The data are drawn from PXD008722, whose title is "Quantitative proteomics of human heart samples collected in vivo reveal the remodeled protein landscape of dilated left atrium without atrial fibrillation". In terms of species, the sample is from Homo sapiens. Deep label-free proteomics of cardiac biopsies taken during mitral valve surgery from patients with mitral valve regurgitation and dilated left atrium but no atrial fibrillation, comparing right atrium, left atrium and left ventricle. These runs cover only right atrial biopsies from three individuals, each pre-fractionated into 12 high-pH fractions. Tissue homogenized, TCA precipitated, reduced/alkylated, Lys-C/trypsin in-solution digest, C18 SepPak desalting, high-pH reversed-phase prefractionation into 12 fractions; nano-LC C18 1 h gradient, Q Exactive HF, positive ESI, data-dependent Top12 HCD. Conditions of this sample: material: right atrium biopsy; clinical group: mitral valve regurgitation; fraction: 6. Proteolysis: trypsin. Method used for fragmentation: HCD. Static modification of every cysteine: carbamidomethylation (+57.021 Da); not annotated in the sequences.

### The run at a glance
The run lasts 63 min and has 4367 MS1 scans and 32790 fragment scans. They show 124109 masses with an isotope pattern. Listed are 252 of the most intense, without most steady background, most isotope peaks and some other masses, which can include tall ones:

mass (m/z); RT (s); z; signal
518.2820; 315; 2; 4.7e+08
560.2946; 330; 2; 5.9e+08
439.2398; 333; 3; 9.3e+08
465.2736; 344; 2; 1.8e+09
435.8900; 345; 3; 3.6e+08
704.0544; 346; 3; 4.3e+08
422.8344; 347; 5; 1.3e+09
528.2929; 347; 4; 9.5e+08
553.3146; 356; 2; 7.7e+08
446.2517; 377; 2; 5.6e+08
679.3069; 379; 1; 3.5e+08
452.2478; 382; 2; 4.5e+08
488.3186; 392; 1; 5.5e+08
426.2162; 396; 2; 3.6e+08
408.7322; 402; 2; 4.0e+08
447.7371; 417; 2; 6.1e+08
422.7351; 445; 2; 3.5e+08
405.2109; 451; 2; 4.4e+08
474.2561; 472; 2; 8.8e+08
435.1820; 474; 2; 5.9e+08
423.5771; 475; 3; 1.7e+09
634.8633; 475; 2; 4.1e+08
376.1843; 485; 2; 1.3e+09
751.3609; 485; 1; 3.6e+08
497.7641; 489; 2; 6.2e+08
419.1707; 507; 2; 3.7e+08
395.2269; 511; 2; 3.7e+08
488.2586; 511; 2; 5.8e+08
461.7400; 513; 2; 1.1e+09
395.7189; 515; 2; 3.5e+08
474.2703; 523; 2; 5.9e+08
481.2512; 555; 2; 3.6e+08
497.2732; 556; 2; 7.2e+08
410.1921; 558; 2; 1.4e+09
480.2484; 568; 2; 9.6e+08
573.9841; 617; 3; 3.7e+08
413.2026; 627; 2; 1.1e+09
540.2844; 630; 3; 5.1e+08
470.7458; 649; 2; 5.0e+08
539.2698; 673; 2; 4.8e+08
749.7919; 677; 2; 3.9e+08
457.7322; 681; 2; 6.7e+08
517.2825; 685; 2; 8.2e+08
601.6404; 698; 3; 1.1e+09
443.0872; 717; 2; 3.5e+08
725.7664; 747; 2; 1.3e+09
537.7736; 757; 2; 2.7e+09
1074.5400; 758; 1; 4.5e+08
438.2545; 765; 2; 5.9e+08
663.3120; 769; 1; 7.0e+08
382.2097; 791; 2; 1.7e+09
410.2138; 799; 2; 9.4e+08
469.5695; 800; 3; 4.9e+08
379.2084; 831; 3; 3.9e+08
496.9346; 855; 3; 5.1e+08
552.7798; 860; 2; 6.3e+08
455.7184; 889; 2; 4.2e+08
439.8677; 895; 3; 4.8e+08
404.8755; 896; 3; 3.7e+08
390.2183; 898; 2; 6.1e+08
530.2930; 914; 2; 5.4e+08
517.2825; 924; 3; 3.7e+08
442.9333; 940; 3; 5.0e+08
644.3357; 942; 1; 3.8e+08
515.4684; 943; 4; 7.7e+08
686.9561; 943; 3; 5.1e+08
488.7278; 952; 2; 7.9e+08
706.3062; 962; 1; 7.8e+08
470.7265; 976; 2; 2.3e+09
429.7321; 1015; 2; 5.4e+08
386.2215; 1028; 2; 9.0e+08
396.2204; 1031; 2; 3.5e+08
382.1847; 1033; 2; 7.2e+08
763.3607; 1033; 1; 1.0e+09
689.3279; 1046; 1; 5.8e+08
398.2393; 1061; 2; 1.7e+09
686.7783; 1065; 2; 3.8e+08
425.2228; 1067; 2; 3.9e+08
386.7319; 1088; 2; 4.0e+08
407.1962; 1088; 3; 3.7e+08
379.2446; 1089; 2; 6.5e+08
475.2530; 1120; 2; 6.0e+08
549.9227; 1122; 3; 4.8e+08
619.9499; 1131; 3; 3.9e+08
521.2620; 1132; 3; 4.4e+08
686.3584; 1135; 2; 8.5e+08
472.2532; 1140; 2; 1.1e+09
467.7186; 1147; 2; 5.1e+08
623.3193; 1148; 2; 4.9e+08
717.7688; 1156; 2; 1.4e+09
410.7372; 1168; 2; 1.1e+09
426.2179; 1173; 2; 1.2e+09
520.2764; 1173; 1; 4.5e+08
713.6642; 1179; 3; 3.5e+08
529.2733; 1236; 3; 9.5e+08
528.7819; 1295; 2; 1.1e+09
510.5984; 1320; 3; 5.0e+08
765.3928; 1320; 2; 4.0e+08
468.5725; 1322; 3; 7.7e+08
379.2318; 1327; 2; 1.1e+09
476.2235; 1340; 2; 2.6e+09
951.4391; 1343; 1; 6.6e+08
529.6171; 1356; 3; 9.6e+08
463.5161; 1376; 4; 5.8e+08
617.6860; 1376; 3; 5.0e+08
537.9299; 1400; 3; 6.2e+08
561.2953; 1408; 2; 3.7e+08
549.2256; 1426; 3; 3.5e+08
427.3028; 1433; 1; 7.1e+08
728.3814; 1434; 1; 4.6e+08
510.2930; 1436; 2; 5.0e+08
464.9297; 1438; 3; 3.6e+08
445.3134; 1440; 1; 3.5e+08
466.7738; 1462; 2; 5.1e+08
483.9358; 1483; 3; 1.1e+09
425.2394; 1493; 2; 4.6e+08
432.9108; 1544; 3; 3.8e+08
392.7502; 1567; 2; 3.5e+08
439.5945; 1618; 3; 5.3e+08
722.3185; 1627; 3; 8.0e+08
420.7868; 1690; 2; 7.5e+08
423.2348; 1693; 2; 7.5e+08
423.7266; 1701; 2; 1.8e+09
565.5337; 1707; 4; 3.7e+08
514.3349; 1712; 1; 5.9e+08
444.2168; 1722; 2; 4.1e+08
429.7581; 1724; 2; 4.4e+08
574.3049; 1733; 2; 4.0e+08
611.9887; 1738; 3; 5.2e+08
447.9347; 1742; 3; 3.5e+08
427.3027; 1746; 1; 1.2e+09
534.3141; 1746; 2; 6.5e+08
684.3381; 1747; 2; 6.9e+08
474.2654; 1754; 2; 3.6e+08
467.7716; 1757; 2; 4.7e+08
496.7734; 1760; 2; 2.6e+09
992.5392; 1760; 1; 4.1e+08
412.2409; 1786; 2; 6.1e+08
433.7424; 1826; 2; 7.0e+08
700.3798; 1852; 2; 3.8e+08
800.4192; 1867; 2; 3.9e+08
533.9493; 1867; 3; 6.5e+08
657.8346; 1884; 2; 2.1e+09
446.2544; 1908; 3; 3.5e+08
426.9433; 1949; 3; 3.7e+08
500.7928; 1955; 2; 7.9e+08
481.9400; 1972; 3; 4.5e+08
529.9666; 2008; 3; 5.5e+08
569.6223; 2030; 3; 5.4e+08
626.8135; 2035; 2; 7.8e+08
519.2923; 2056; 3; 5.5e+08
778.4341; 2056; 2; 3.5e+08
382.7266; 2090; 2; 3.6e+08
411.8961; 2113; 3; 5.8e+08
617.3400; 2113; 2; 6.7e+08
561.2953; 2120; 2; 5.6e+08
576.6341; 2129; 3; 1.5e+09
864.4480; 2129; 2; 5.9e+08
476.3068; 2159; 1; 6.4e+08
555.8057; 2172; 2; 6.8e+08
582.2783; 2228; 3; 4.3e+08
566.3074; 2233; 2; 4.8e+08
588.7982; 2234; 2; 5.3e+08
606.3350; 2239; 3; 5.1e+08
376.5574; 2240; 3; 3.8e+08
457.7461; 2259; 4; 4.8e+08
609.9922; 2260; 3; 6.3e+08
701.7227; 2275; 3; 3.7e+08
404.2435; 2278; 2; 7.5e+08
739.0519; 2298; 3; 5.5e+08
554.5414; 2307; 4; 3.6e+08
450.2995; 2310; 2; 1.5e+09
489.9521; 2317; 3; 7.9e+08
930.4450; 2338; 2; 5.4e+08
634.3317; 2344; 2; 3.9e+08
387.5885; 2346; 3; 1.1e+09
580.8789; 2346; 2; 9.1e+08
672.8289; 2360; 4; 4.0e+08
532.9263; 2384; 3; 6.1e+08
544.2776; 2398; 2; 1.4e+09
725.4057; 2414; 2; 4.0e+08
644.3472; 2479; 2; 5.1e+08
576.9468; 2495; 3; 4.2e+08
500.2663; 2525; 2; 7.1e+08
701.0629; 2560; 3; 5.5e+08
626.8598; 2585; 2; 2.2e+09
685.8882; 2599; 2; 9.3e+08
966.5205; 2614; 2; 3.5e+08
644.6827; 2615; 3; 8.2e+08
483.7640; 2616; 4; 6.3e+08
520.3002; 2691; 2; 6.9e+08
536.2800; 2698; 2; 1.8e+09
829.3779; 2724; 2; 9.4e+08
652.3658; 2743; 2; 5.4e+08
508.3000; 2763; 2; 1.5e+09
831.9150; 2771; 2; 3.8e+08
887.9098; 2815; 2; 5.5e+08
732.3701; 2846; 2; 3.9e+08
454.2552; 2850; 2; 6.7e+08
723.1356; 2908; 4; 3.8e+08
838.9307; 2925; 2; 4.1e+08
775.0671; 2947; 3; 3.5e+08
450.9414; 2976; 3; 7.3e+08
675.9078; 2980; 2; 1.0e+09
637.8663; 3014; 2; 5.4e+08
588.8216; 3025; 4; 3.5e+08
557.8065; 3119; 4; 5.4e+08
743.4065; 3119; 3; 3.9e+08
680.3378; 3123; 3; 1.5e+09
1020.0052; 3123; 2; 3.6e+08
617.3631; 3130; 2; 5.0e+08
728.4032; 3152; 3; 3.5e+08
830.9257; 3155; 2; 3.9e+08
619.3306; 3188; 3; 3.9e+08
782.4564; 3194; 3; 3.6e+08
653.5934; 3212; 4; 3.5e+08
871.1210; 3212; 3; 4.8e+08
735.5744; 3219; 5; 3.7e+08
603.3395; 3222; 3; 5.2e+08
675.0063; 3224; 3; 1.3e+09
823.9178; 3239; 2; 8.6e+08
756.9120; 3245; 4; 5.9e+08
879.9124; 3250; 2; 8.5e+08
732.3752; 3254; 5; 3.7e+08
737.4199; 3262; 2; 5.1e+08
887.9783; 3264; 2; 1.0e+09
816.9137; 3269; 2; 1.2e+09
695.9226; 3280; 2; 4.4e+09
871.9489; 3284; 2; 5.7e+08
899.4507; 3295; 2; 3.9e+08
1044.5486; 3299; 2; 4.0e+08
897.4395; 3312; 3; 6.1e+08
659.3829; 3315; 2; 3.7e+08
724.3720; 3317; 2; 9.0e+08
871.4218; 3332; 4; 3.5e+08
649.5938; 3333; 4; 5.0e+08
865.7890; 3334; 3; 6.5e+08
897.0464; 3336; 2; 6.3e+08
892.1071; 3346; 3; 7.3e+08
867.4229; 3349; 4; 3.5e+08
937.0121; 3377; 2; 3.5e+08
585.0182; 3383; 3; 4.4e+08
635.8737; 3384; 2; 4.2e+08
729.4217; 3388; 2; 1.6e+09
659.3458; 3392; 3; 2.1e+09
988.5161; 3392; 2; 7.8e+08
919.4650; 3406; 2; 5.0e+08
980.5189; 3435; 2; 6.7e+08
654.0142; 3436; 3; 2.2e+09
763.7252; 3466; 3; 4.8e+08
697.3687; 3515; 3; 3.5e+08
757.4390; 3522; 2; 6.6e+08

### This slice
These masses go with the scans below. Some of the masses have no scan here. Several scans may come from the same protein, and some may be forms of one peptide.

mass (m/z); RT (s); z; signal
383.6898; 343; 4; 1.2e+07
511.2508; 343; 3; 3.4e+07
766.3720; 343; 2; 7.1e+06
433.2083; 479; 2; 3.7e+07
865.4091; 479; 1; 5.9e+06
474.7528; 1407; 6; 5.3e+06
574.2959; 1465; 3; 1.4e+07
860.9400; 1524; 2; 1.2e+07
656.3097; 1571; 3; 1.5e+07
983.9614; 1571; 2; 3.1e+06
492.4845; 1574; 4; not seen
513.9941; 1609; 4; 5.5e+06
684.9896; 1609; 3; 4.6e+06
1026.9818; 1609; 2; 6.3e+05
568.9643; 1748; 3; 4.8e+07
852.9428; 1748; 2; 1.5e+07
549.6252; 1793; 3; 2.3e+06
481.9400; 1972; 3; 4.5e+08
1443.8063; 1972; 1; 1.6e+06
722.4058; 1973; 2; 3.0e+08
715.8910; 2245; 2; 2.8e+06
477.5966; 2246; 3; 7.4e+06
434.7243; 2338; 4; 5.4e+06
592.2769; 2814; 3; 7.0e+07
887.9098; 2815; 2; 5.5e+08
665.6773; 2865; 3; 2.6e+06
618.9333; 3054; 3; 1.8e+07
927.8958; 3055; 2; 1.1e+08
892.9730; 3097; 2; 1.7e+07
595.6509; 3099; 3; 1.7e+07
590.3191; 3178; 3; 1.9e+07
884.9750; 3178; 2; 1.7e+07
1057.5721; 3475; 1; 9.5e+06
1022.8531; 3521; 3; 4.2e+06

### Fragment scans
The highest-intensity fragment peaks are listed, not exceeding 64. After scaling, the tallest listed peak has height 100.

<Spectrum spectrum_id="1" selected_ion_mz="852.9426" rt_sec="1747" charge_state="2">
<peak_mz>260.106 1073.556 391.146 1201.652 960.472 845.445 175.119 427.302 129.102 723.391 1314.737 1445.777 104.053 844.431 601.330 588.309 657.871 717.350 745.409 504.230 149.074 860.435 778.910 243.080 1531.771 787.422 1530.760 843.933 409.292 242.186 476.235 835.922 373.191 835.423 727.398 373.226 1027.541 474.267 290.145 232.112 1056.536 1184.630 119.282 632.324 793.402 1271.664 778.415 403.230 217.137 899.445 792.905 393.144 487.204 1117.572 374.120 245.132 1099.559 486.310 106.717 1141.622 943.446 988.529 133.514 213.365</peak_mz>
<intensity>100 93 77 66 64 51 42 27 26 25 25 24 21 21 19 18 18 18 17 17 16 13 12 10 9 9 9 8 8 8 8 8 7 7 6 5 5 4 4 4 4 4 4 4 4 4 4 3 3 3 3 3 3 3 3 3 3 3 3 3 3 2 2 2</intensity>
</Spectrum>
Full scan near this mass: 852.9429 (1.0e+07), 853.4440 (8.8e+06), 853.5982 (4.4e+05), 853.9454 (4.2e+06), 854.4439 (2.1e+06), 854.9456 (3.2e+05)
Call: MQMLKLDKENAIDR (weak, 50%) or MQMLKLDKENALDR (weak, 50%)
I/L variants: identical fragment masses.
Annotated peaks for the first candidate:
imm M 104.053
y(1) 175.119
internal-ML-CO 217.137
a(2) 232.112
internal-LK 242.186
b(2)-NH3 243.080
internal-ML 245.132
b(2) 260.106
y(2) 290.145
internal-QML 373.191
internal-MLK 373.226
b(3)-NH3 374.120
b(3) 391.146
y(3) 403.230
y(4) 474.267
a(4) 476.235
internal-MLKL 486.310
b(4)-NH3 487.204
b(4) 504.230
y(5) 588.309
y(10) 2+ 601.330
b(5) 632.324
y(11) 2+ 657.871
y(6) 717.350
y(12) 2+ 723.391
b(6)-H2O 727.398
b(6) 745.409
y(13)-H2O 2+ 778.415
y(13)-NH3 2+ 778.910
y(13) 2+ 787.422
parent-H2O 2+ 843.933
parent-NH3 2+ 844.431
y(7) 845.445
b(7) 860.435
y(8)-NH3 943.446
y(8) 960.472
b(8) 988.529
y(9)-NH3 1056.536
y(9) 1073.556
b(9)-H2O 1099.559
b(9) 1117.572
y(10)-NH3 1184.630
y(10) 1201.652
y(11) 1314.737
y(12) 1445.777
b(13) 1530.760
b(13) 13C 1531.771

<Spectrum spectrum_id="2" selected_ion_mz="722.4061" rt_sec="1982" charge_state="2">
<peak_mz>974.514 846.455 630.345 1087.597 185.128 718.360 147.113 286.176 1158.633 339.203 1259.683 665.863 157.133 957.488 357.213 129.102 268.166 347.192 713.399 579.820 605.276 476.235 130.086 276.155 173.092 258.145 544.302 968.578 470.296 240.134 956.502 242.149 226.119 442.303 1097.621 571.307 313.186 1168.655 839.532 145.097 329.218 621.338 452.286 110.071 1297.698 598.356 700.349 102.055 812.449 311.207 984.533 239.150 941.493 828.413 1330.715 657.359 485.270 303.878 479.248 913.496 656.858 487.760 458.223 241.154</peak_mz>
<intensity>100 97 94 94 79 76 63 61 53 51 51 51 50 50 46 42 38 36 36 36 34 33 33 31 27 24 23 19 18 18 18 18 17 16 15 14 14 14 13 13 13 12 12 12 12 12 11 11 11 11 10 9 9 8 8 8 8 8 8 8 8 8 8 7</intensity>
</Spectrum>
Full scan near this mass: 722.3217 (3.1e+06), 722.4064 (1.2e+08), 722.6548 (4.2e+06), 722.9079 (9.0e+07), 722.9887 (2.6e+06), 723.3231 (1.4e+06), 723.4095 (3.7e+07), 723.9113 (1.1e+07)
Call: LATALQKLEEAEK (very strong, 99%)
Annotated peaks:
imm E 102.055
y(1)-H2O 129.102
y(1)-NH3 130.086
internal-AT-CO 145.097
y(1) 147.113
a(2) 157.133
internal-AT 173.092
b(2) 185.128
internal-LQ 242.149
y(2)-H2O 258.145
b(3)-H2O 268.166
y(2) 276.155
b(3) 286.176
internal-ALQ 313.186
a(4) 329.218
b(4)-H2O 339.203
y(3) 347.192
b(4) 357.213
a(5) 442.303
b(5)-H2O 452.286
y(4)-H2O 458.223
b(5) 470.296
y(4) 476.235
y(8)-NH3 2+ 479.248
y(8) 2+ 487.760
y(9) 2+ 544.302
y(10)-NH3 2+ 571.307
y(10) 2+ 579.820
b(6) 598.356
y(5) 605.276
y(11)-H2O 2+ 621.338
y(11) 2+ 630.345
y(12)-H2O 2+ 656.858
y(12)-H2O 2+ 13C 657.359
y(12) 2+ 665.863
y(6)-H2O 700.349
parent-H2O 2+ 713.399
y(6) 718.360
b(8) 839.532
y(7) 846.455
y(8)-H2O 956.502
y(8)-NH3 957.488
b(9) 968.578
y(8) 974.514
y(9) 1087.597
b(10) 1097.621
y(10) 1158.633
b(11) 1168.655
y(11) 1259.683
b(12) 1297.698
y(12) 1330.715

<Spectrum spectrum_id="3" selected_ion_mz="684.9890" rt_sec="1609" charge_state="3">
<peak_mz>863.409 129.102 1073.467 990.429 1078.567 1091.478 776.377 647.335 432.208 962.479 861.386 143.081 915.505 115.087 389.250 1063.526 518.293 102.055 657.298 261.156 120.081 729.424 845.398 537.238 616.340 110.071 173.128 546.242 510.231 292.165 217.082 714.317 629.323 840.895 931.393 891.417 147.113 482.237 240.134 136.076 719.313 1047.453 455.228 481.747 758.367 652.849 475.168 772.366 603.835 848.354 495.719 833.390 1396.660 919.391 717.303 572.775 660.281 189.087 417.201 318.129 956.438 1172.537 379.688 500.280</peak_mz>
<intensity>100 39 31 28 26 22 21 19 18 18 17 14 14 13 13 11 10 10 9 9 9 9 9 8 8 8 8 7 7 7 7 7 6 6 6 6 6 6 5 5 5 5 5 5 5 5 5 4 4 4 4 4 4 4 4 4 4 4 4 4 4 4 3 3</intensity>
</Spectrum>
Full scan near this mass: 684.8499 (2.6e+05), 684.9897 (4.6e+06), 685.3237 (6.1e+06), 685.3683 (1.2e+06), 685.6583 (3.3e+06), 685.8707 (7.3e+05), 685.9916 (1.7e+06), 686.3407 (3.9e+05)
Call: AAETHFGFETVSEEEKGGK (very strong, 99%)
Annotated peaks:
imm E 102.055
imm H 110.071
a(2) 115.087
imm F 120.081
y(1)-H2O 129.102
b(2) 143.081
y(1) 147.113
internal-SE-CO 189.087
internal-SE 217.082
y(3) 261.156
y(7)-H2O 2+ 379.688
y(4) 389.250
internal-ETVS 417.201
y(8) 2+ 432.208
internal-SEEE 475.168
y(9) 2+ 481.747
a(5) 482.237
b(9) 2+ 495.719
y(5)-H2O 500.280
b(5) 510.231
y(5) 518.293
b(10)-H2O 2+ 537.238
b(10) 2+ 546.242
y(6)-H2O 629.323
y(6) 647.335
b(6) 657.298
b(7) 714.317
y(7)-H2O 758.367
y(14) 2+ 772.366
y(7) 776.377
a(8) 833.390
y(15) 2+ 840.895
y(8)-H2O 845.398
b(8) 861.386
y(8) 863.409
y(16) 2+ 891.417
y(9) 962.479
b(9) 990.429
y(10) 1063.526
b(10)-H2O 1073.467
b(10) 1091.478
b(11)-H2O 1172.537
y(13) 1396.660

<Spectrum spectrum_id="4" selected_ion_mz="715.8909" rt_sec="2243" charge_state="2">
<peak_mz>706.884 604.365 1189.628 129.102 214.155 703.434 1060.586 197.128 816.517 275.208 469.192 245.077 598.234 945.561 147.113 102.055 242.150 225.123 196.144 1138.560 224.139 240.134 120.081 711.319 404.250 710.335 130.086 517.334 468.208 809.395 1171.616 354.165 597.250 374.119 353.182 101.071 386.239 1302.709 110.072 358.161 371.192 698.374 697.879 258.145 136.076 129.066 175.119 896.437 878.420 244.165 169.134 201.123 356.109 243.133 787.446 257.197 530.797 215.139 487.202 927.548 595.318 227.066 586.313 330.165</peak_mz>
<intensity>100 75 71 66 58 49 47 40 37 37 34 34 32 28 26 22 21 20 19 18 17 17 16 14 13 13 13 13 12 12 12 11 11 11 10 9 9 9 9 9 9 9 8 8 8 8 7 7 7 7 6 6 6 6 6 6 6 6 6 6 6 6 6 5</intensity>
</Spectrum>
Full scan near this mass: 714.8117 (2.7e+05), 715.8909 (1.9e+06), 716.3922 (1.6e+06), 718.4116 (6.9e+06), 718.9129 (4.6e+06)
Call: QLEDELVSLQ(+0.98)KK (very strong, 99%)
Annotated peaks:
a(1) 101.071
imm E 102.055
y(1)-H2O 129.102
y(1)-NH3 130.086
y(1) 147.113
internal-SL 201.123
a(2) 214.155
internal-LE-CO 215.139
b(2)-H2O 224.139
b(2)-NH3 225.123
internal-ED-H2O 227.066
b(2) 242.150
internal-LE 243.133
internal-ED 245.077
y(2)-H2O 257.197
internal-Q(+0.98)K 258.145
y(2) 275.208
internal-SLQ(+0.98) 330.165
b(3)-H2O 353.182
b(3)-NH3 354.165
internal-EDE-H2O 356.109
internal-LED 358.161
b(3) 371.192
internal-EDE 374.119
y(3)-H2O 386.239
y(3) 404.250
b(4)-H2O 468.208
b(4)-NH3 469.192
internal-LEDE 487.202
y(4) 517.334
y(9) 2+ 530.797
y(10)-H2O 2+ 586.313
y(10) 2+ 595.318
b(5)-H2O 597.250
b(5)-NH3 598.234
y(5) 604.365
y(6) 703.434
parent-H2O 2+ 706.884
b(6)-H2O 710.335
b(6)-NH3 711.319
b(7)-H2O 809.395
y(7) 816.517
b(8)-H2O 896.437
y(8)-H2O 927.548
y(8) 945.561
y(9) 1060.586
b(10)-H2O 1138.560
y(10)-H2O 1171.616
y(10) 1189.628
y(11) 1302.709

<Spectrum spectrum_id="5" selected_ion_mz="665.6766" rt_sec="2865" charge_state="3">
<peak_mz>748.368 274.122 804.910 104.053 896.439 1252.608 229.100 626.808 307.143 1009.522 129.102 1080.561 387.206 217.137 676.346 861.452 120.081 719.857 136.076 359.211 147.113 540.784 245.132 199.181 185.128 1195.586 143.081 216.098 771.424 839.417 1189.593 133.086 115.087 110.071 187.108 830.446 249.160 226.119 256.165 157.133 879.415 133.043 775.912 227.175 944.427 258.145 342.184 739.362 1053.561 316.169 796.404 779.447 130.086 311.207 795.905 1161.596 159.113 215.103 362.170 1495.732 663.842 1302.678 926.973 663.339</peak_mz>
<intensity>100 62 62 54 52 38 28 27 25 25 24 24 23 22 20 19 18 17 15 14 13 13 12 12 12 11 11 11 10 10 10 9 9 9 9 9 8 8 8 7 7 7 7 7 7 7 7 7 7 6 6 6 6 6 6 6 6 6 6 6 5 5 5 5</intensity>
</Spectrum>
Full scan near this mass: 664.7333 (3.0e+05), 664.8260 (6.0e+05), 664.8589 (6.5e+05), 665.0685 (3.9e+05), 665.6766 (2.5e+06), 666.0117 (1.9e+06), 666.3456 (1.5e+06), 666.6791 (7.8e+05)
Call: AAMLLGSVGDALGYRNVCK (very strong, 99%)
Annotated peaks:
imm M 104.053
a(2) 115.087
y(1)-H2O 129.102
y(1)-NH3 130.086
imm C(cam) 133.043
imm Y 136.076
b(2) 143.081
y(1) 147.113
internal-AL-CO 157.133
internal-SV-CO 159.113
internal-AL 185.128
internal-SV 187.108
internal-LL-CO 199.181
internal-ML-CO 217.137
internal-LL 227.175
internal-ML 245.132
internal-LGS 258.145
b(3) 274.122
y(2) 307.143
internal-AML 316.169
a(4) 359.211
b(4) 387.206
y(9) 2+ 540.784
y(11) 2+ 626.808
y(13) 2+ 719.857
y(14)-H2O 2+ 739.362
y(14) 2+ 748.368
y(15)-H2O 2+ 795.905
y(15)-NH3 2+ 796.404
y(15) 2+ 804.910
y(6) 839.417
y(16) 2+ 861.452
y(7)-NH3 879.415
y(7) 896.439
y(17) 2+ 926.973
y(8) 1009.522
y(9) 1080.561
y(10) 1195.586
y(11) 1252.608
y(14) 1495.732

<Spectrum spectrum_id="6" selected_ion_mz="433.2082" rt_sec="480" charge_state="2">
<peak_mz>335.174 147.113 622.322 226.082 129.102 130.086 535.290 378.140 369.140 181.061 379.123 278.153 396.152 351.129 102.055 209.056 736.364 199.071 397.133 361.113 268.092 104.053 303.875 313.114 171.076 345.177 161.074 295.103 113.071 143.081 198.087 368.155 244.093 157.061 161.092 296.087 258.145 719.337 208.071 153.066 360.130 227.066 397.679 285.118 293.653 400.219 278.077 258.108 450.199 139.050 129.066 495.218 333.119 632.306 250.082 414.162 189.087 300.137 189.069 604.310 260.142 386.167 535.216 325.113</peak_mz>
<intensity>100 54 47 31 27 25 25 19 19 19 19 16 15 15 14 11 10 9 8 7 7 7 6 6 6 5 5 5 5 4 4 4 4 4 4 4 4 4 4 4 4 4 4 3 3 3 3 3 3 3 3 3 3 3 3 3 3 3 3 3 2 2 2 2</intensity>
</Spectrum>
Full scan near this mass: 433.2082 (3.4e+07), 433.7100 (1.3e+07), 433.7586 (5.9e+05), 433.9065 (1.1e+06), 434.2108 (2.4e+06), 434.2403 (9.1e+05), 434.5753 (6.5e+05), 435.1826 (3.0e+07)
Call: ENSTVGMK (very strong, 99%)
Annotated peaks:
a(1) 102.055
imm M 104.053
y(1)-H2O 129.102
y(1)-NH3 130.086
y(1) 147.113
internal-GM-CO 161.074
internal-ST-CO 161.092
internal-ST-H2O 171.076
internal-GM 189.069
internal-ST 189.087
b(2)-H2O 226.082
b(2)-NH3 227.066
b(2) 244.093
internal-TVG 258.145
y(2)-H2O 260.142
y(2) 278.153
b(3)-H2O 313.114
y(3) 335.174
internal-STVG 345.177
b(4)-H2O 414.162
y(5) 535.290
y(6)-H2O 604.310
y(6) 622.322
y(7)-NH3 719.337
y(7) 736.364

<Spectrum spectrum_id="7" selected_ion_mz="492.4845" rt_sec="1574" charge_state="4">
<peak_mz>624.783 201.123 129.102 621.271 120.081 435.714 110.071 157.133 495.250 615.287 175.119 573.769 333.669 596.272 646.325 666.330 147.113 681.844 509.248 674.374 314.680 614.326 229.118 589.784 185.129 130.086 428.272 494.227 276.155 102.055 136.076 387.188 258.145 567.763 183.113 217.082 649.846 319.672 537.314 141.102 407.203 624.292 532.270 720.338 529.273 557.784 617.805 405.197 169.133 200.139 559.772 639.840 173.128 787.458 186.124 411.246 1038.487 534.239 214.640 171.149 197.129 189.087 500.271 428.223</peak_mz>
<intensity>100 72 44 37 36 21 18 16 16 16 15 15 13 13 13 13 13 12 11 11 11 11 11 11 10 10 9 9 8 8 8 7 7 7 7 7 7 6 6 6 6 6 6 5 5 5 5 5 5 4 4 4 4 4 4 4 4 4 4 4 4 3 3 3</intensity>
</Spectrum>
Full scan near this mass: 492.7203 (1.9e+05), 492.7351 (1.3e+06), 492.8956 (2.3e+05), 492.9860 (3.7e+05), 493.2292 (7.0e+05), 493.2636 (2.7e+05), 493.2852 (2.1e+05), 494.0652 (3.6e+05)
Call: RAAETHFGFETVSEEEK (very strong, 99%)
Annotated peaks:
imm E 102.055
imm H 110.071
imm F 120.081
y(1)-H2O 129.102
y(1)-NH3 130.086
y(1) 147.113
y(2)-H2O 258.145
y(2) 276.155
b(6) 2+ 333.669
y(3)-H2O 387.188
y(3) 405.197
b(7) 2+ 407.203
b(4) 428.223
b(8) 2+ 435.714
b(9) 2+ 509.248
b(5) 529.273
y(4) 534.239
b(10) 2+ 573.769
b(11)-H2O 2+ 615.287
y(5) 621.271
b(11) 2+ 624.292
b(6) 666.330
y(6) 720.338

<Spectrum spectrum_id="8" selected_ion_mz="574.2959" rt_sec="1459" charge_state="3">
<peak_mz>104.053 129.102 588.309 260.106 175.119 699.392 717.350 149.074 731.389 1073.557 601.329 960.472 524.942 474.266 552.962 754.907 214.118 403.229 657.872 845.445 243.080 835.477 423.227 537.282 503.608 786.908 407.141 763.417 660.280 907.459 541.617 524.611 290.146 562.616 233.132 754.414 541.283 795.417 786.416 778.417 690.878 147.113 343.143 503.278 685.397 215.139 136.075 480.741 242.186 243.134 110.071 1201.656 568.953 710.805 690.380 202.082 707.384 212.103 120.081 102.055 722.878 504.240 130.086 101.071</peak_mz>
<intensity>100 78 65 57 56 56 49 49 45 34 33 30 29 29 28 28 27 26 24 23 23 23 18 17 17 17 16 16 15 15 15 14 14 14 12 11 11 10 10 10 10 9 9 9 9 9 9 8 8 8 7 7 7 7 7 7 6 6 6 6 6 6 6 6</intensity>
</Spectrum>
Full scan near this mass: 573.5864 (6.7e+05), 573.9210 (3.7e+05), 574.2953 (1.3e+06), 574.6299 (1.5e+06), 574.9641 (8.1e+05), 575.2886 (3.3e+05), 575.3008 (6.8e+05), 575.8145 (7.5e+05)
Call: MQM(+15.99)LKLDKENAIDR (weak, 50%) or MQM(+15.99)LKLDKENALDR (weak, 50%)
I/L variants: identical fragment masses.
Annotated peaks for the first candidate:
imm Q 101.071
imm E 102.055
imm M 104.053
y(1) 175.119
internal-LK 242.186
b(2)-NH3 243.080
b(2) 260.106
y(2) 290.146
b(3)-CH4SO 343.143
y(3) 403.229
b(3) 407.141
y(7) 2+ 423.227
y(4) 474.266
y(8) 2+ 480.741
y(9) 2+ 537.282
parent-CH4SO 3+ 552.962
y(5) 588.309
y(10) 2+ 601.329
y(11) 2+ 657.872
y(12)-CH4SO 2+ 699.392
y(6) 717.350
y(12)-NH3 2+ 722.878
y(12) 2+ 731.389
y(13)-CH4SO 2+ 763.417
y(13)-H2O 2+ 786.416
y(13)-NH3 2+ 786.908
y(13) 2+ 795.417
y(7) 845.445
y(8) 960.472
y(9) 1073.557
y(10) 1201.656

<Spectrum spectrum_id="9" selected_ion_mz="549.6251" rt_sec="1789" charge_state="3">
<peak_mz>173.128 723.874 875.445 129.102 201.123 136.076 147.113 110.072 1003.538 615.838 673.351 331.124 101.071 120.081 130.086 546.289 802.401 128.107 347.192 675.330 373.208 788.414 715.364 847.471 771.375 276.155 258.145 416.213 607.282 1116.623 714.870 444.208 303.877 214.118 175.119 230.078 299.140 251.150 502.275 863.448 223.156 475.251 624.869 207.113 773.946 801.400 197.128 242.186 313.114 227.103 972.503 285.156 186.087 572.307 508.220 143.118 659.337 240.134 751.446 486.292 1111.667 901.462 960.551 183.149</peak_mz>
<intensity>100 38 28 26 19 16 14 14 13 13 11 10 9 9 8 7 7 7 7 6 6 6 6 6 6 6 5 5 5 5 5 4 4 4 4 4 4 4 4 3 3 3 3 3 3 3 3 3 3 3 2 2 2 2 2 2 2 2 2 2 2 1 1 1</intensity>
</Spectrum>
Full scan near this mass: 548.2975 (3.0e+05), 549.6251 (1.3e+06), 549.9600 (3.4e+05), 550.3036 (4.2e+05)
Call: TVTN(+0.98)NLKSLEAQAEK (moderate, 80%) or TVTNN(+0.98)LKSLEAQAEK (very weak, 20%)
Too few site-determining ions to place the modification firmly.
Annotated peaks for the first candidate:
imm Q 101.071
y(1)-H2O 129.102
y(1)-NH3 130.086
y(1) 147.113
a(2) 173.128
b(2) 201.123
internal-N(+0.98)N 230.078
internal-LK 242.186
y(2)-H2O 258.145
y(2) 276.155
internal-TN(+0.98)N-H2O 313.114
internal-TN(+0.98)N 331.124
y(3) 347.192
internal-TN(+0.98)NL 444.208
y(4) 475.251
y(9) 2+ 502.275
y(5) 546.289
y(11) 2+ 615.838
y(12) 2+ 673.351
y(6) 675.330
y(13)-H2O 2+ 714.870
y(13)-NH3 2+ 715.364
y(13) 2+ 723.874
y(7) 788.414
y(8) 875.445
y(9) 1003.538
y(10) 1116.623

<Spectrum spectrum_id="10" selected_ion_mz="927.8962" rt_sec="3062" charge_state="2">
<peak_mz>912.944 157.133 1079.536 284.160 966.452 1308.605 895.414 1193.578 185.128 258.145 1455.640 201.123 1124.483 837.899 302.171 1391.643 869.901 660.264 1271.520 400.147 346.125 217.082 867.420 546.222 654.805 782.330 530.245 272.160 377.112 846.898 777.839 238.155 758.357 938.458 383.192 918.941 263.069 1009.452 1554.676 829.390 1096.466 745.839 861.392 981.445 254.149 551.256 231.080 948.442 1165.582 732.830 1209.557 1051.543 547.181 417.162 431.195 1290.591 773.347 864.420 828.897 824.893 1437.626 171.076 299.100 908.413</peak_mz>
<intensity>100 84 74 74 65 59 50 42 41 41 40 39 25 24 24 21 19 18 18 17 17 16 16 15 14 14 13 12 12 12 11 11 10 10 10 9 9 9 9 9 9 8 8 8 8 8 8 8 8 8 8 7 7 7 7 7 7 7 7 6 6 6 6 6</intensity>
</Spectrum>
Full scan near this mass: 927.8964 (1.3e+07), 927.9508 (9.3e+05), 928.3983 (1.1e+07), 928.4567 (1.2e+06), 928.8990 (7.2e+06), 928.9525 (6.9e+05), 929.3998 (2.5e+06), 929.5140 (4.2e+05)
Call: AISEELDHALNDM(+15.99)TS(+79.97)I (very strong, 99%)
Annotated peaks:
a(2) 157.133
b(2) 185.128
y(2)-H3PO4 201.123
internal-SE 217.082
b(3)-H2O 254.149
internal-DM(+15.99) 263.069
b(3) 272.160
y(2) 299.100
y(3)-H3PO4 302.171
internal-SEE 346.125
internal-NDM(+15.99) 377.112
b(4)-H2O 383.192
y(3) 400.147
b(5) 530.245
y(4) 547.181
b(12) 2+ 654.805
b(7) 758.357
a(8) 867.420
b(8) 895.414
a(9) 938.458
b(9)-H2O 948.442
b(9) 966.452
a(10) 1051.543
b(10) 1079.536
a(11) 1165.582
b(11) 1193.578
b(12)-H2O 1290.591
b(12) 1308.605
b(13)-CH4SO 1391.643
b(13)-H2O 1437.626
b(13) 1455.640

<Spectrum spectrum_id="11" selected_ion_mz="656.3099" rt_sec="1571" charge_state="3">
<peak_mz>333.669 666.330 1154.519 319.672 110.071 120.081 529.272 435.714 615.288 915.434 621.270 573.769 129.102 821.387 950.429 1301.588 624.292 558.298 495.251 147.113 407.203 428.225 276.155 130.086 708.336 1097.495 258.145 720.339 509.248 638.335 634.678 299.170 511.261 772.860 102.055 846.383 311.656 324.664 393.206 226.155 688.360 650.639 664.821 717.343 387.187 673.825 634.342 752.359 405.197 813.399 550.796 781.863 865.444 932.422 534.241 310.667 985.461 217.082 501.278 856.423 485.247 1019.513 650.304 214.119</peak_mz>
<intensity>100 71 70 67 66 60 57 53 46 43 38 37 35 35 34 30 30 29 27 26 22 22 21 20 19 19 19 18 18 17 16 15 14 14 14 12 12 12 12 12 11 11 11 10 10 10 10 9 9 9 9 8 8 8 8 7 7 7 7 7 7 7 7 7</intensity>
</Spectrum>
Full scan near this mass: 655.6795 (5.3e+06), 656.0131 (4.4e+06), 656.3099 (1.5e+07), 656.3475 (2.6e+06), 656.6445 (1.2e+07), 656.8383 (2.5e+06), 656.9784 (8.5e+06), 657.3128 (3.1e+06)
Same neutral mass as scan 7, in a different charge state and at about the same time. Recurring here: that scan's b(10) 2+, b(11) 2+, y(1), y(2), y(3), y(4), y(5) and y(6).
Call: RAAETHFGFETVSEEEK (very strong, 99%)
Annotated peaks:
imm E 102.055
imm H 110.071
imm F 120.081
y(1)-H2O 129.102
y(1)-NH3 130.086
y(1) 147.113
internal-SE 217.082
y(2)-H2O 258.145
y(2) 276.155
b(6)-H2O 2+ 324.664
b(6) 2+ 333.669
y(3)-H2O 387.187
y(3) 405.197
b(7) 2+ 407.203
b(4) 428.225
b(8) 2+ 435.714
a(5) 501.278
b(9) 2+ 509.248
b(5)-H2O 511.261
b(5) 529.272
y(4) 534.241
b(10) 2+ 573.769
b(11)-H2O 2+ 615.288
y(5) 621.270
b(11) 2+ 624.292
a(6) 638.335
parent-H2O 3+ 650.304
parent-NH3 3+ 650.639
b(12)-H2O 2+ 664.821
b(6) 666.330
b(12) 2+ 673.825
b(13)-H2O 2+ 708.336
b(13) 2+ 717.343
y(6) 720.339
b(14)-H2O 2+ 772.860
b(14) 2+ 781.863
b(7) 813.399
y(7) 821.387
b(15) 2+ 846.383
y(8)-H2O 932.422
y(8) 950.429
y(9) 1097.495
y(10) 1154.519
y(11) 1301.588

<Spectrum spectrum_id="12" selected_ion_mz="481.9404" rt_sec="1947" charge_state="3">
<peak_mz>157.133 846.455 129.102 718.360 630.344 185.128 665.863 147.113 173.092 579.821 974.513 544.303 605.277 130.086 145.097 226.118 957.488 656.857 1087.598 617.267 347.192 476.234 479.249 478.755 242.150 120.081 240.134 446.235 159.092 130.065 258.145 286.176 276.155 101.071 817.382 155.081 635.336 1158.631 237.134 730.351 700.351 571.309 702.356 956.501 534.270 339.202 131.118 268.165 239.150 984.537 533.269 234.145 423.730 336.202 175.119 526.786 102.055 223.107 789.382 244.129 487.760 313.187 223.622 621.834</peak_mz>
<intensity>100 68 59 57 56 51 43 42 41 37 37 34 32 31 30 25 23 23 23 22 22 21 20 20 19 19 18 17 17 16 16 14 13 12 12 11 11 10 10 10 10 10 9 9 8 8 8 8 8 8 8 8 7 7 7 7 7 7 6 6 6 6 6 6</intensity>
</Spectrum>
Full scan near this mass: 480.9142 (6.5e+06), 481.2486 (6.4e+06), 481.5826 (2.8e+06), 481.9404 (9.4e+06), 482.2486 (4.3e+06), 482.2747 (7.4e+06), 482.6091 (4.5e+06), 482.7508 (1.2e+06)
The same neutral mass as scan 2, at another charge. Recurring here: that scan's y(8), y(8) 2+, y(9), y(9) 2+, y(10), y(10) 2+, y(11) 2+ and y(12) 2+.
Call: LATALQKLEEAEK (very strong, 99%)
Annotated peaks:
imm Q 101.071
imm E 102.055
y(1)-H2O 129.102
y(1)-NH3 130.086
internal-AT-CO 145.097
y(1) 147.113
internal-AT-H2O 155.081
a(2) 157.133
internal-AT 173.092
b(2) 185.128
internal-ATA-H2O 226.118
internal-LQ 242.150
internal-ATA 244.129
y(2)-H2O 258.145
b(3)-H2O 268.165
y(2) 276.155
b(3) 286.176
internal-ALQ 313.187
b(4)-H2O 339.202
y(3) 347.192
y(7) 2+ 423.730
y(4) 476.234
y(8)-H2O 2+ 478.755
y(8)-NH3 2+ 479.249
y(8) 2+ 487.760
y(9) 2+ 544.303
y(10)-NH3 2+ 571.309
y(10) 2+ 579.821
y(5) 605.277
y(11)-NH3 2+ 621.834
y(11) 2+ 630.344
y(12)-H2O 2+ 656.857
y(12) 2+ 665.863
y(6)-H2O 700.351
y(6) 718.360
y(7) 846.455
y(8)-H2O 956.501
y(8)-NH3 957.488
y(8) 974.513
y(9) 1087.598
y(10) 1158.631

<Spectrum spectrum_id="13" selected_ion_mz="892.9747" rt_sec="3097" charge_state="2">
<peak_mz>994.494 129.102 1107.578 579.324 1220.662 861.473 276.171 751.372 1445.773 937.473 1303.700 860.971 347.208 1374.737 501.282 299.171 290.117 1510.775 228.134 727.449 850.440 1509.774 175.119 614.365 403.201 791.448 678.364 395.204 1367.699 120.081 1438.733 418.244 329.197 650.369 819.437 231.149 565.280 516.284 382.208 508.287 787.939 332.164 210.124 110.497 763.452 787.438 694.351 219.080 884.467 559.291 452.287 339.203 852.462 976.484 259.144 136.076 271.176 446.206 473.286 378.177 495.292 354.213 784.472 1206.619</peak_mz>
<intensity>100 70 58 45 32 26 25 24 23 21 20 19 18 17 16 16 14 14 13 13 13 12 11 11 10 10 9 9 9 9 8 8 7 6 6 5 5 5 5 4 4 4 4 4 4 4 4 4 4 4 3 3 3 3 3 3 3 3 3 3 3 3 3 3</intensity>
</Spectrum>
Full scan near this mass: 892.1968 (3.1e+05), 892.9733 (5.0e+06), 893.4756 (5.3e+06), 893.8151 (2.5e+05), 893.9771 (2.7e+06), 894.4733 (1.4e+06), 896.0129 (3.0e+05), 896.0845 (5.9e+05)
Call: FKAAM(+15.99)LLGSVGDALGYR (very strong, 99%)
Annotated peaks:
imm F 120.081
imm Y 136.076
y(1) 175.119
internal-AM(+15.99) 219.080
b(2)-NH3 259.144
internal-KAA 271.176
b(2) 276.171
internal-AAM(+15.99) 290.117
b(3)-H2O 329.197
internal-AM(+15.99)L 332.164
b(3) 347.208
y(3)-NH3 378.177
y(3) 395.204
internal-AAM(+15.99)L 403.201
b(4) 418.244
b(5)-CH4SO 501.282
y(4) 508.287
b(5) 565.280
y(5) 579.324
b(6)-CH4SO 614.365
a(6) 650.369
b(6) 678.364
y(6) 694.351
b(7)-CH4SO 727.449
y(7) 751.372
a(7) 763.452
b(8)-CH4SO 784.472
y(16)-CH4SO 2+ 787.438
y(16)-CH4SO 2+ 13C 787.939
b(7) 791.448
y(16) 2+ 819.437
y(8) 850.440
parent-CH4SO 2+ 860.971
parent-CH4SO 2+ 13C 861.473
y(9) 937.473
y(10)-H2O 976.484
y(10) 994.494
y(11) 1107.578
b(12) 1206.619
y(12) 1220.662
y(13)-CH4SO 1303.700
y(13) 1367.699
y(14)-CH4SO 1374.737
y(14) 1438.733
y(15)-CH4SO 1445.773
y(15) 1509.774
y(15) 13C 1510.775

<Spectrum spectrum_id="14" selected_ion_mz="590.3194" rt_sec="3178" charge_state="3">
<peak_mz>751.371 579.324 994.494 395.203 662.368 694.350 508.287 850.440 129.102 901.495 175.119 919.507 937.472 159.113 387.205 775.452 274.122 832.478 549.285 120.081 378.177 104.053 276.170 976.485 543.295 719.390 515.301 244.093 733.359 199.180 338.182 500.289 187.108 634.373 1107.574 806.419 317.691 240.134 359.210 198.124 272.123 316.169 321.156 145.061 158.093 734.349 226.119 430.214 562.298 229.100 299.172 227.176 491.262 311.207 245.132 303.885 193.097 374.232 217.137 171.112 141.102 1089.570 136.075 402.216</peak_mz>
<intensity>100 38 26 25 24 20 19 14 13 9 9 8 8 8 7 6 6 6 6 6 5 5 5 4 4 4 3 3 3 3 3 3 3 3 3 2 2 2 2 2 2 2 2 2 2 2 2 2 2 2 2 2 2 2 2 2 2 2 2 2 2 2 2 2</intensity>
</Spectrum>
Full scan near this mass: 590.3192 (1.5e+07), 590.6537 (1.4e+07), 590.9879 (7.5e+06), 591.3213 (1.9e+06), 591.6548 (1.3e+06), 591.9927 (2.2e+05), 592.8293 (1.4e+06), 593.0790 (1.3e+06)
Against scan 13, this peptide measures about 16.00 Da lighter. Recurring here: scan 13's y(4), y(5), y(6), y(7), y(8), y(9), y(10) and y(11). Moved by the same mass: that scan's b(5) to 549.285, b(6) to 662.368, b(7) to 775.452.
Call: FKAAMLLGSVGDALGYR (very strong, 98%)
Annotated peaks:
imm M 104.053
imm F 120.081
imm Y 136.075
internal-GS 145.061
y(1)-NH3 158.093
internal-SV-CO 159.113
internal-LG 171.112
y(1) 175.119
internal-SV 187.108
internal-LL-CO 199.180
internal-ML-CO 217.137
internal-LL 227.176
internal-GDA 244.093
internal-ML 245.132
internal-VGD 272.123
internal-AAM 274.122
b(2) 276.170
internal-AML 316.169
y(2)-NH3 321.156
y(2) 338.182
y(3)-NH3 378.177
internal-AAML 387.205
y(3) 395.203
internal-KAAM 402.216
y(4)-NH3 491.262
y(4) 508.287
b(5) 549.285
y(5)-NH3 562.298
y(5) 579.324
a(6) 634.373
b(6) 662.368
y(6) 694.350
y(7)-H2O 733.359
y(7)-NH3 734.349
y(7) 751.371
b(7) 775.452
b(8) 832.478
y(8) 850.440
b(9)-H2O 901.495
b(9) 919.507
y(9) 937.472
y(10)-H2O 976.485
y(10) 994.494
y(11)-H2O 1089.570
y(11) 1107.574

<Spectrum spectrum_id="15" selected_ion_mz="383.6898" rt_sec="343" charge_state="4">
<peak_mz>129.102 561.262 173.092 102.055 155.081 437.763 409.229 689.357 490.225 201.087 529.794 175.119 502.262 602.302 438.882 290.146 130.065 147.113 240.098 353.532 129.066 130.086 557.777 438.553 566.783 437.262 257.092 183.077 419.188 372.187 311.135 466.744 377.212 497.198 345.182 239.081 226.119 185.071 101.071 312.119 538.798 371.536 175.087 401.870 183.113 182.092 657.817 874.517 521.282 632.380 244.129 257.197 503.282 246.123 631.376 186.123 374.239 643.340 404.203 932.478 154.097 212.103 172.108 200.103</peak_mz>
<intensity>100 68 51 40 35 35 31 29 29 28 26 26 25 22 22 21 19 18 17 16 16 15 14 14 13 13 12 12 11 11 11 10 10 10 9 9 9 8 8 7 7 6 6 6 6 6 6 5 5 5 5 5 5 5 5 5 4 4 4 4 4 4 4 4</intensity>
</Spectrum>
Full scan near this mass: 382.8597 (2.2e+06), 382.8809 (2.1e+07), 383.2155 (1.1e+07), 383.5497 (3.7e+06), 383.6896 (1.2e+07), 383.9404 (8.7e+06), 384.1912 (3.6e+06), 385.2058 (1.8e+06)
Call: AEQAEADKKAAEDR (very strong, 99%)
Annotated peaks:
imm Q 101.071
imm E 102.055
internal-QA-CO 172.108
a(2) 173.092
y(1) 175.119
b(2)-H2O 183.077
internal-QA 200.103
b(2) 201.087
internal-DK 244.129
internal-KK 257.197
y(2) 290.146
b(3)-H2O 311.135
b(3)-NH3 312.119
y(6) 2+ 345.182
y(11) 3+ 401.870
y(7) 2+ 409.229
y(3) 419.188
y(8) 2+ 466.744
y(4) 490.225
y(9) 2+ 502.262
y(10)-H2O 2+ 557.777
y(5) 561.262
y(10) 2+ 566.783
y(11) 2+ 602.302
y(12)-NH3 2+ 657.817
y(6) 689.357
y(8) 932.478

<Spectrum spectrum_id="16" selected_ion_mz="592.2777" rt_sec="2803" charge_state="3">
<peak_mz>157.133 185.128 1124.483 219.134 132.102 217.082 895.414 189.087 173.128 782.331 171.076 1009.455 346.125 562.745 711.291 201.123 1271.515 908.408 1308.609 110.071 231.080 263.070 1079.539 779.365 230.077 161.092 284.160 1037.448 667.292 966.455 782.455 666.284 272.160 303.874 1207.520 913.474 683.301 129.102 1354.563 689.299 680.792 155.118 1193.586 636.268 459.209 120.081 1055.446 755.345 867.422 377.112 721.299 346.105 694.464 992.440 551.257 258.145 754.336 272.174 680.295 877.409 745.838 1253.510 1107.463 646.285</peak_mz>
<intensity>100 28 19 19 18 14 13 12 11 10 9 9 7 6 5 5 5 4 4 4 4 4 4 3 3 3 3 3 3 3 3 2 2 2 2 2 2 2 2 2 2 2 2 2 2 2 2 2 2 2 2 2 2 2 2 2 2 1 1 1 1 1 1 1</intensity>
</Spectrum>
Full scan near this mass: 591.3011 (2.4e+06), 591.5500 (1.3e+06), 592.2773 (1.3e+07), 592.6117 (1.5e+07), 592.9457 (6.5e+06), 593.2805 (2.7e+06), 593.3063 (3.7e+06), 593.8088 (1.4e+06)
Against scan 10, this peptide measures about 79.97 Da lighter. The peaks in common include that scan's b(2), b(3), b(8), b(9), b(10), b(11) and b(12). Shifted by that mass: that scan's y(2) to 219.134.
Call: AISEELDHALNDM(+15.99)TSI (very strong, 99%)
Annotated peaks:
imm H 110.071
y(1) 132.102
a(2) 157.133
internal-TS-CO 161.092
internal-TS-H2O 171.076
b(2) 185.128
internal-TS 189.087
y(2)-H2O 201.123
internal-SE 217.082
y(2) 219.134
internal-ND 230.077
internal-DM(+15.99) 263.070
b(3) 272.160
internal-SEE 346.125
internal-NDM(+15.99) 377.112
internal-ISEE 459.209
b(12)-NH3 2+ 646.285
a(8) 867.422
b(8)-H2O 877.409
b(8) 895.414
b(9) 966.455
b(10) 1079.539
b(11) 1193.586
b(12) 1308.609

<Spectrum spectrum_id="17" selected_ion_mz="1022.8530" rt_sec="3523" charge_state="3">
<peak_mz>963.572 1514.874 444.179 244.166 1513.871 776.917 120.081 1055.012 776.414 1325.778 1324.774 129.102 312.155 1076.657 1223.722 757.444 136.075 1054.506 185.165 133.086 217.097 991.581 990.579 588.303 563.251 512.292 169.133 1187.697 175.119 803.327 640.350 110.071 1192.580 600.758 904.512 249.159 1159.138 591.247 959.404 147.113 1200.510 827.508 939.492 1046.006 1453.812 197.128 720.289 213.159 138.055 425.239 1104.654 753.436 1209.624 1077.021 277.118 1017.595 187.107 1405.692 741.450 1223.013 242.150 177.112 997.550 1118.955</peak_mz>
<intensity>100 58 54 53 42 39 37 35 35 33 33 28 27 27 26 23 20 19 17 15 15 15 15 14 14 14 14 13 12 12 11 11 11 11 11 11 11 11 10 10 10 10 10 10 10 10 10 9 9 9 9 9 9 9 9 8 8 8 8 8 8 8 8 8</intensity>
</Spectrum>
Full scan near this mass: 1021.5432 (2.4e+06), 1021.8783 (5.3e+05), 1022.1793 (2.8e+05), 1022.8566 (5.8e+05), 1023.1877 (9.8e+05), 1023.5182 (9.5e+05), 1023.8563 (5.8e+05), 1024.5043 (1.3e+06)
Call: AMFHGGESAATGTIAGCLFGLLYGLDLVPK (weak, 60%)
Annotated peaks:
imm H 110.071
imm F 120.081
y(1)-H2O 129.102
imm Y 136.075
y(1) 147.113
y(2) 244.166
b(13)-H2O 2+ 600.758
y(7) 741.450
y(8) 904.512
b(10) 959.404
y(9) 1017.595
y(11) 1187.697
b(13)-H2O 1200.510

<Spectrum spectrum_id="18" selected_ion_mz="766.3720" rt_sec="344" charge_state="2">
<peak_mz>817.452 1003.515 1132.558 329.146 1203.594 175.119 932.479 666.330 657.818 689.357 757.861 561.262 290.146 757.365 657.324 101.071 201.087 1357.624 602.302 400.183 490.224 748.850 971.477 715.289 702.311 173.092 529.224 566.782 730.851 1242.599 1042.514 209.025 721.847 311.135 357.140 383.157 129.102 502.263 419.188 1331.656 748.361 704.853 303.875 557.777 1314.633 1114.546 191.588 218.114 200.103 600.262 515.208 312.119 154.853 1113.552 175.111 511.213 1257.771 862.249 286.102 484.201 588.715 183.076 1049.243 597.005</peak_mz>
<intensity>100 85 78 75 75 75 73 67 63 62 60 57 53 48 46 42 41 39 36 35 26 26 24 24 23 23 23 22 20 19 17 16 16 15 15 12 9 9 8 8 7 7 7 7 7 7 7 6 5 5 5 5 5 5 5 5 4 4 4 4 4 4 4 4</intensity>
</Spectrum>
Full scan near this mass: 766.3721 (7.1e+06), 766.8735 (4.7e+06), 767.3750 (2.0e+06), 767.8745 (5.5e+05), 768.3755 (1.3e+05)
The same neutral mass as scan 15, at another charge and at about the same time. Recurring here: scan 15's y(3), y(4), y(5), y(6), y(8), y(9) 2+, y(10) 2+ and y(11) 2+.
Call: AEQAEADKKAAEDR (very strong, 99%)
Annotated peaks:
imm Q 101.071
a(2) 173.092
y(1) 175.119
b(2)-H2O 183.076
internal-QA 200.103
b(2) 201.087
y(2) 290.146
b(3)-H2O 311.135
b(3)-NH3 312.119
b(3) 329.146
b(4)-NH3 383.157
b(4) 400.183
y(3) 419.188
y(4) 490.224
y(9) 2+ 502.263
b(5)-H2O 511.213
b(5) 529.224
y(10)-H2O 2+ 557.777
y(5) 561.262
y(10) 2+ 566.782
b(6) 600.262
y(11) 2+ 602.302
y(12)-H2O 2+ 657.324
y(12)-NH3 2+ 657.818
y(12) 2+ 666.330
y(6) 689.357
b(7) 715.289
y(13)-H2O 2+ 721.847
y(13) 2+ 730.851
parent-H2O 2+ 757.365
parent-NH3 2+ 757.861
y(7) 817.452
y(8) 932.479
b(9) 971.477
y(9) 1003.515
b(10) 1042.514
b(11) 1113.552
y(10)-H2O 1114.546
y(10) 1132.558
y(11) 1203.594
b(12) 1242.599
y(12)-NH3 1314.633
y(12) 1331.656
b(13) 1357.624

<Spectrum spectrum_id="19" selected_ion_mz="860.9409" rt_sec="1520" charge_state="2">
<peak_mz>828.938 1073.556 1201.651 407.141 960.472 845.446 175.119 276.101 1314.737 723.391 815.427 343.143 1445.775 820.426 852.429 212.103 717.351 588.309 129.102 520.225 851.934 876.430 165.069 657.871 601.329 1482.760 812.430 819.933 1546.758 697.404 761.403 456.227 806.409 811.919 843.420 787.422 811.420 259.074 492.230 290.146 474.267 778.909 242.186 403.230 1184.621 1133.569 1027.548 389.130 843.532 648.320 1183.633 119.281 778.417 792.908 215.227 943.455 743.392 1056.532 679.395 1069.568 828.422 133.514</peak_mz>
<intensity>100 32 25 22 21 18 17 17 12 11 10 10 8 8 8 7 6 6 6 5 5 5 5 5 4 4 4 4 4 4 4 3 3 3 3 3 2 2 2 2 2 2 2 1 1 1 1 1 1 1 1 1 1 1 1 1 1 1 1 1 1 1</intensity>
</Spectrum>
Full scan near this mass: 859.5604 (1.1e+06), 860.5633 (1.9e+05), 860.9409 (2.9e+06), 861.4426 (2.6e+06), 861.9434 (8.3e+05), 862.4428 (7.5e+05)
Call: M(+15.99)QMLKLDKENAIDR (weak, 50%) or M(+15.99)QMLKLDKENALDR (weak, 50%)
I/L variants: identical fragment masses.
Annotated peaks for the first candidate:
y(1) 175.119
b(2)-CH4SO 212.103
internal-LK 242.186
b(2)-NH3 259.074
b(2) 276.101
y(2) 290.146
b(3)-CH4SO 343.143
b(3)-H2O 389.130
y(3) 403.230
b(3) 407.141
b(4)-CH4SO 456.227
y(4) 474.267
a(4) 492.230
b(4) 520.225
y(5) 588.309
y(10) 2+ 601.329
b(5) 648.320
y(11) 2+ 657.871
b(6)-CH4SO 697.404
y(6) 717.351
y(12) 2+ 723.391
b(6)-H2O 743.392
b(6) 761.403
y(13)-H2O 2+ 778.417
y(13)-NH3 2+ 778.909
y(13) 2+ 787.422
b(7)-CH4SO 812.430
y(7)-NH3 828.422
parent-CH4SO 2+ 828.938
y(7) 845.446
parent-H2O 2+ 851.934
parent-NH3 2+ 852.429
b(7) 876.430
y(8)-NH3 943.455
y(8) 960.472
y(9)-NH3 1056.532
b(9)-CH4SO 1069.568
y(9) 1073.556
b(9) 1133.569
y(10)-H2O 1183.633
y(10)-NH3 1184.621
y(10) 1201.651
y(11) 1314.737
y(12) 1445.775
b(13)-CH4SO 1482.760
b(13) 1546.758

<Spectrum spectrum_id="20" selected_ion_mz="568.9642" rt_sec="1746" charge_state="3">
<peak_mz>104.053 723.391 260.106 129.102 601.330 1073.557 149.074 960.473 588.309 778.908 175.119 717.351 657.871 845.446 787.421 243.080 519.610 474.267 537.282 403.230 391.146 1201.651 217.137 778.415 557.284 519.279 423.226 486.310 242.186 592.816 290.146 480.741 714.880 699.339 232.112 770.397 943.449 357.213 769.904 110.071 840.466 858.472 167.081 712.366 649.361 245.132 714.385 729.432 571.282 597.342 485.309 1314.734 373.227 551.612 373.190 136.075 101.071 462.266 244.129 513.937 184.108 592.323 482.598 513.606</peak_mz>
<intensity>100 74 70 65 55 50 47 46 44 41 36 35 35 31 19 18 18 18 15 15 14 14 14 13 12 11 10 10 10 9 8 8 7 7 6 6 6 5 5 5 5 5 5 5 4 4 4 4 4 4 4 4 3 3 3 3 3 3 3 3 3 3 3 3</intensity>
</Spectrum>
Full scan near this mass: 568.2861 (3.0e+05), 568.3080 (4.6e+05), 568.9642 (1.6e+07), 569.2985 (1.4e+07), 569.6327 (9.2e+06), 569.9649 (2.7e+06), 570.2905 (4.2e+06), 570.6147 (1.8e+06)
Call: MQMLKLDKENAIDR (weak, 50%) or MQMLKLDKENALDR (weak, 50%)
I/L variants: identical fragment masses.
Annotated peaks for the first candidate:
imm Q 101.071
imm M 104.053
y(1) 175.119
internal-ML-CO 217.137
a(2) 232.112
internal-LK 242.186
b(2)-NH3 243.080
internal-DK 244.129
internal-ML 245.132
b(2) 260.106
y(2) 290.146
internal-KLD 357.213
internal-QML 373.190
internal-MLK 373.227
b(3) 391.146
y(3) 403.230
y(7) 2+ 423.226
y(4) 474.267
y(8) 2+ 480.741
y(12) 3+ 482.598
internal-KLDK 485.309
internal-MLKL 486.310
y(9) 2+ 537.282
y(5)-NH3 571.282
y(5) 588.309
y(10)-H2O 2+ 592.323
y(10)-NH3 2+ 592.816
y(10) 2+ 601.330
y(11)-NH3 2+ 649.361
y(11) 2+ 657.871
y(6)-H2O 699.339
y(12)-H2O 2+ 714.385
y(12)-NH3 2+ 714.880
y(6) 717.351
y(12) 2+ 723.391
y(13)-H2O 2+ 778.415
y(13)-NH3 2+ 778.908
y(13) 2+ 787.421
y(7) 845.446
y(8)-NH3 943.449
y(8) 960.473
y(9) 1073.557
y(10) 1201.651
y(11) 1314.734

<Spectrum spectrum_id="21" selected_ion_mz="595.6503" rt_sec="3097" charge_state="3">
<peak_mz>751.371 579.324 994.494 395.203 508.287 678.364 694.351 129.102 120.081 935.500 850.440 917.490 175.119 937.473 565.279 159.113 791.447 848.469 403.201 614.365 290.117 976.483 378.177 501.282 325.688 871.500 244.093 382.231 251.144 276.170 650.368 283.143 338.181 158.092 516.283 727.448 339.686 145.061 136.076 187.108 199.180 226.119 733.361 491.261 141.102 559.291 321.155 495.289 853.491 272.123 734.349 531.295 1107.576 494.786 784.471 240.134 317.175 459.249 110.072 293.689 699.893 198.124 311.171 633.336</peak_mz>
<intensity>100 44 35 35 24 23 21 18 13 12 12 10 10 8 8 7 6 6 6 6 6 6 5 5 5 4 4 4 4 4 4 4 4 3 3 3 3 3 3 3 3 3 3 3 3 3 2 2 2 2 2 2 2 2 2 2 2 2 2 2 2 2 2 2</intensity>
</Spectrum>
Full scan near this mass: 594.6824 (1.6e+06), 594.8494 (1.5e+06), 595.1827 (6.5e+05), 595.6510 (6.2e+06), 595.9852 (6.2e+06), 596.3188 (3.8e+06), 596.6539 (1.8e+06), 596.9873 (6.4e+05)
The same neutral mass as scan 13, at another charge and at about the same time. Recurring here: scan 13's y(4), y(5), y(6), y(7), y(8), y(9), y(10) and y(11).
Call: FKAAM(+15.99)LLGSVGDALGYR (very strong, 98%)
Annotated peaks:
imm F 120.081
imm Y 136.076
internal-GS 145.061
y(1)-NH3 158.092
internal-SV-CO 159.113
y(1) 175.119
internal-SV 187.108
internal-GDA 244.093
internal-VGD 272.123
b(2) 276.170
b(5) 2+ 283.143
internal-AAM(+15.99) 290.117
y(2)-NH3 321.155
y(2) 338.181
b(6) 2+ 339.686
y(3)-NH3 378.177
y(3) 395.203
internal-AAM(+15.99)L 403.201
b(9)-H2O 2+ 459.249
y(4)-NH3 491.261
b(5)-CH4SO 501.282
y(4) 508.287
b(5) 565.279
y(5) 579.324
b(6)-CH4SO 614.365
a(6) 650.368
b(6) 678.364
y(6) 694.351
b(7)-CH4SO 727.448
y(7)-H2O 733.361
y(7)-NH3 734.349
y(7) 751.371
b(8)-CH4SO 784.471
b(7) 791.447
b(8) 848.469
y(8) 850.440
b(9)-CH4SO 871.500
b(9)-H2O 917.490
b(9) 935.500
y(9) 937.473
y(10)-H2O 976.483
y(10) 994.494
y(11) 1107.576

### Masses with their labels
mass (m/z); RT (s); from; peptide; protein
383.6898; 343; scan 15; AEQAEADKKAAEDR; TPM1
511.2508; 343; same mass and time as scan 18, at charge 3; AEQAEADKKAAEDR; TPM1
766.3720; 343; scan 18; AEQAEADKKAAEDR; TPM1
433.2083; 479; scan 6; ENSTVGMK; ADPRHL1
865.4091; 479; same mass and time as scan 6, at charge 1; ENSTVGMK; ADPRHL1
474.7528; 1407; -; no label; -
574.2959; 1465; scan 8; MQM(+15.99)LKLDKENAIDR (I or L uncertain); TPM1 (or a close relative)
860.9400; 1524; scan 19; M(+15.99)QMLKLDKENAIDR (I or L uncertain); TPM1 (or a close relative)
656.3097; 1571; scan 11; RAAETHFGFETVSEEEK; COQ5
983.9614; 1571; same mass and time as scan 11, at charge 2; RAAETHFGFETVSEEEK; COQ5
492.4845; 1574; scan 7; RAAETHFGFETVSEEEK; COQ5
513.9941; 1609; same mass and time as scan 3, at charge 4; AAETHFGFETVSEEEKGGK; COQ5
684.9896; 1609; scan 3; AAETHFGFETVSEEEKGGK; COQ5
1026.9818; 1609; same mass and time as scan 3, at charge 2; AAETHFGFETVSEEEKGGK; COQ5
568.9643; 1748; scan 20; MQMLKLDKENAIDR (I or L uncertain); TPM1 (or a close relative)
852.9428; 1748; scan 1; MQMLKLDKENAIDR (I or L uncertain); TPM1 (or a close relative)
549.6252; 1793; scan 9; TVTN(+0.98)NLKSLEAQAEK (site uncertain); TPM1
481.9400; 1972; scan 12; LATALQKLEEAEK; TPM1 (or a close relative)
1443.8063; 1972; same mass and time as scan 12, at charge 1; LATALQKLEEAEK; TPM1 (or a close relative)
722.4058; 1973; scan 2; LATALQKLEEAEK; TPM1 (or a close relative)
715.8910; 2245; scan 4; QLEDELVSLQ(+0.98)KK; TPM1
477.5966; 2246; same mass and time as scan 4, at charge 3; QLEDELVSLQ(+0.98)KK; TPM1
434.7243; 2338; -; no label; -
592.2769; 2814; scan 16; AISEELDHALNDM(+15.99)TSI; TPM1 (or a close relative)
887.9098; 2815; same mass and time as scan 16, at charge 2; AISEELDHALNDM(+15.99)TSI; TPM1 (or a close relative)
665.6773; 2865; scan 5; AAMLLGSVGDALGYRNVCK; ADPRHL1
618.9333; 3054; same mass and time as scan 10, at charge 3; AISEELDHALNDM(+15.99)TS(+79.97)I; TPM1 (or a close relative)
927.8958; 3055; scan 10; AISEELDHALNDM(+15.99)TS(+79.97)I; TPM1 (or a close relative)
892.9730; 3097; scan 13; FKAAM(+15.99)LLGSVGDALGYR; ADPRHL1
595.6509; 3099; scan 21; FKAAM(+15.99)LLGSVGDALGYR; ADPRHL1
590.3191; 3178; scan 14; FKAAMLLGSVGDALGYR; ADPRHL1
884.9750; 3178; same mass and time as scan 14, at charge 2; FKAAMLLGSVGDALGYR; ADPRHL1
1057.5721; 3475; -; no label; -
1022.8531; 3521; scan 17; AMFHGGESAATGTIAGCLFGLLYGLDLVPK (uncertain); ADPRHL1, if the peptide is right

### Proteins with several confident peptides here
- Scans 1, 2, 4, 8, 9, 10, 12, 15, 16, 18, 19 and 20: 6 peptides of Tropomyosin alpha-1 chain (TPM1, P09493). These scans cover residues 8-35, 38-49, 106-118, 199-213 and 269-284 of its 284 residues. 3 of the peptides could also come from a close relative.
- Scans 3, 7 and 11: 2 peptides of 2-methoxy-6-polyprenyl-1,4-benzoquinol methylase, mitochondrial (COQ5, Q5HYK3). These scans cover residues 48-67 of its 327 residues.
- Scans 5, 6, 13, 14 and 21: 3 peptides of Inactive ADP-ribosyltransferase ARH2 (ADPRHL1, Q8NDY3). These scans cover residues 4-32 of its 354 residues. Scan 17 may belong here too.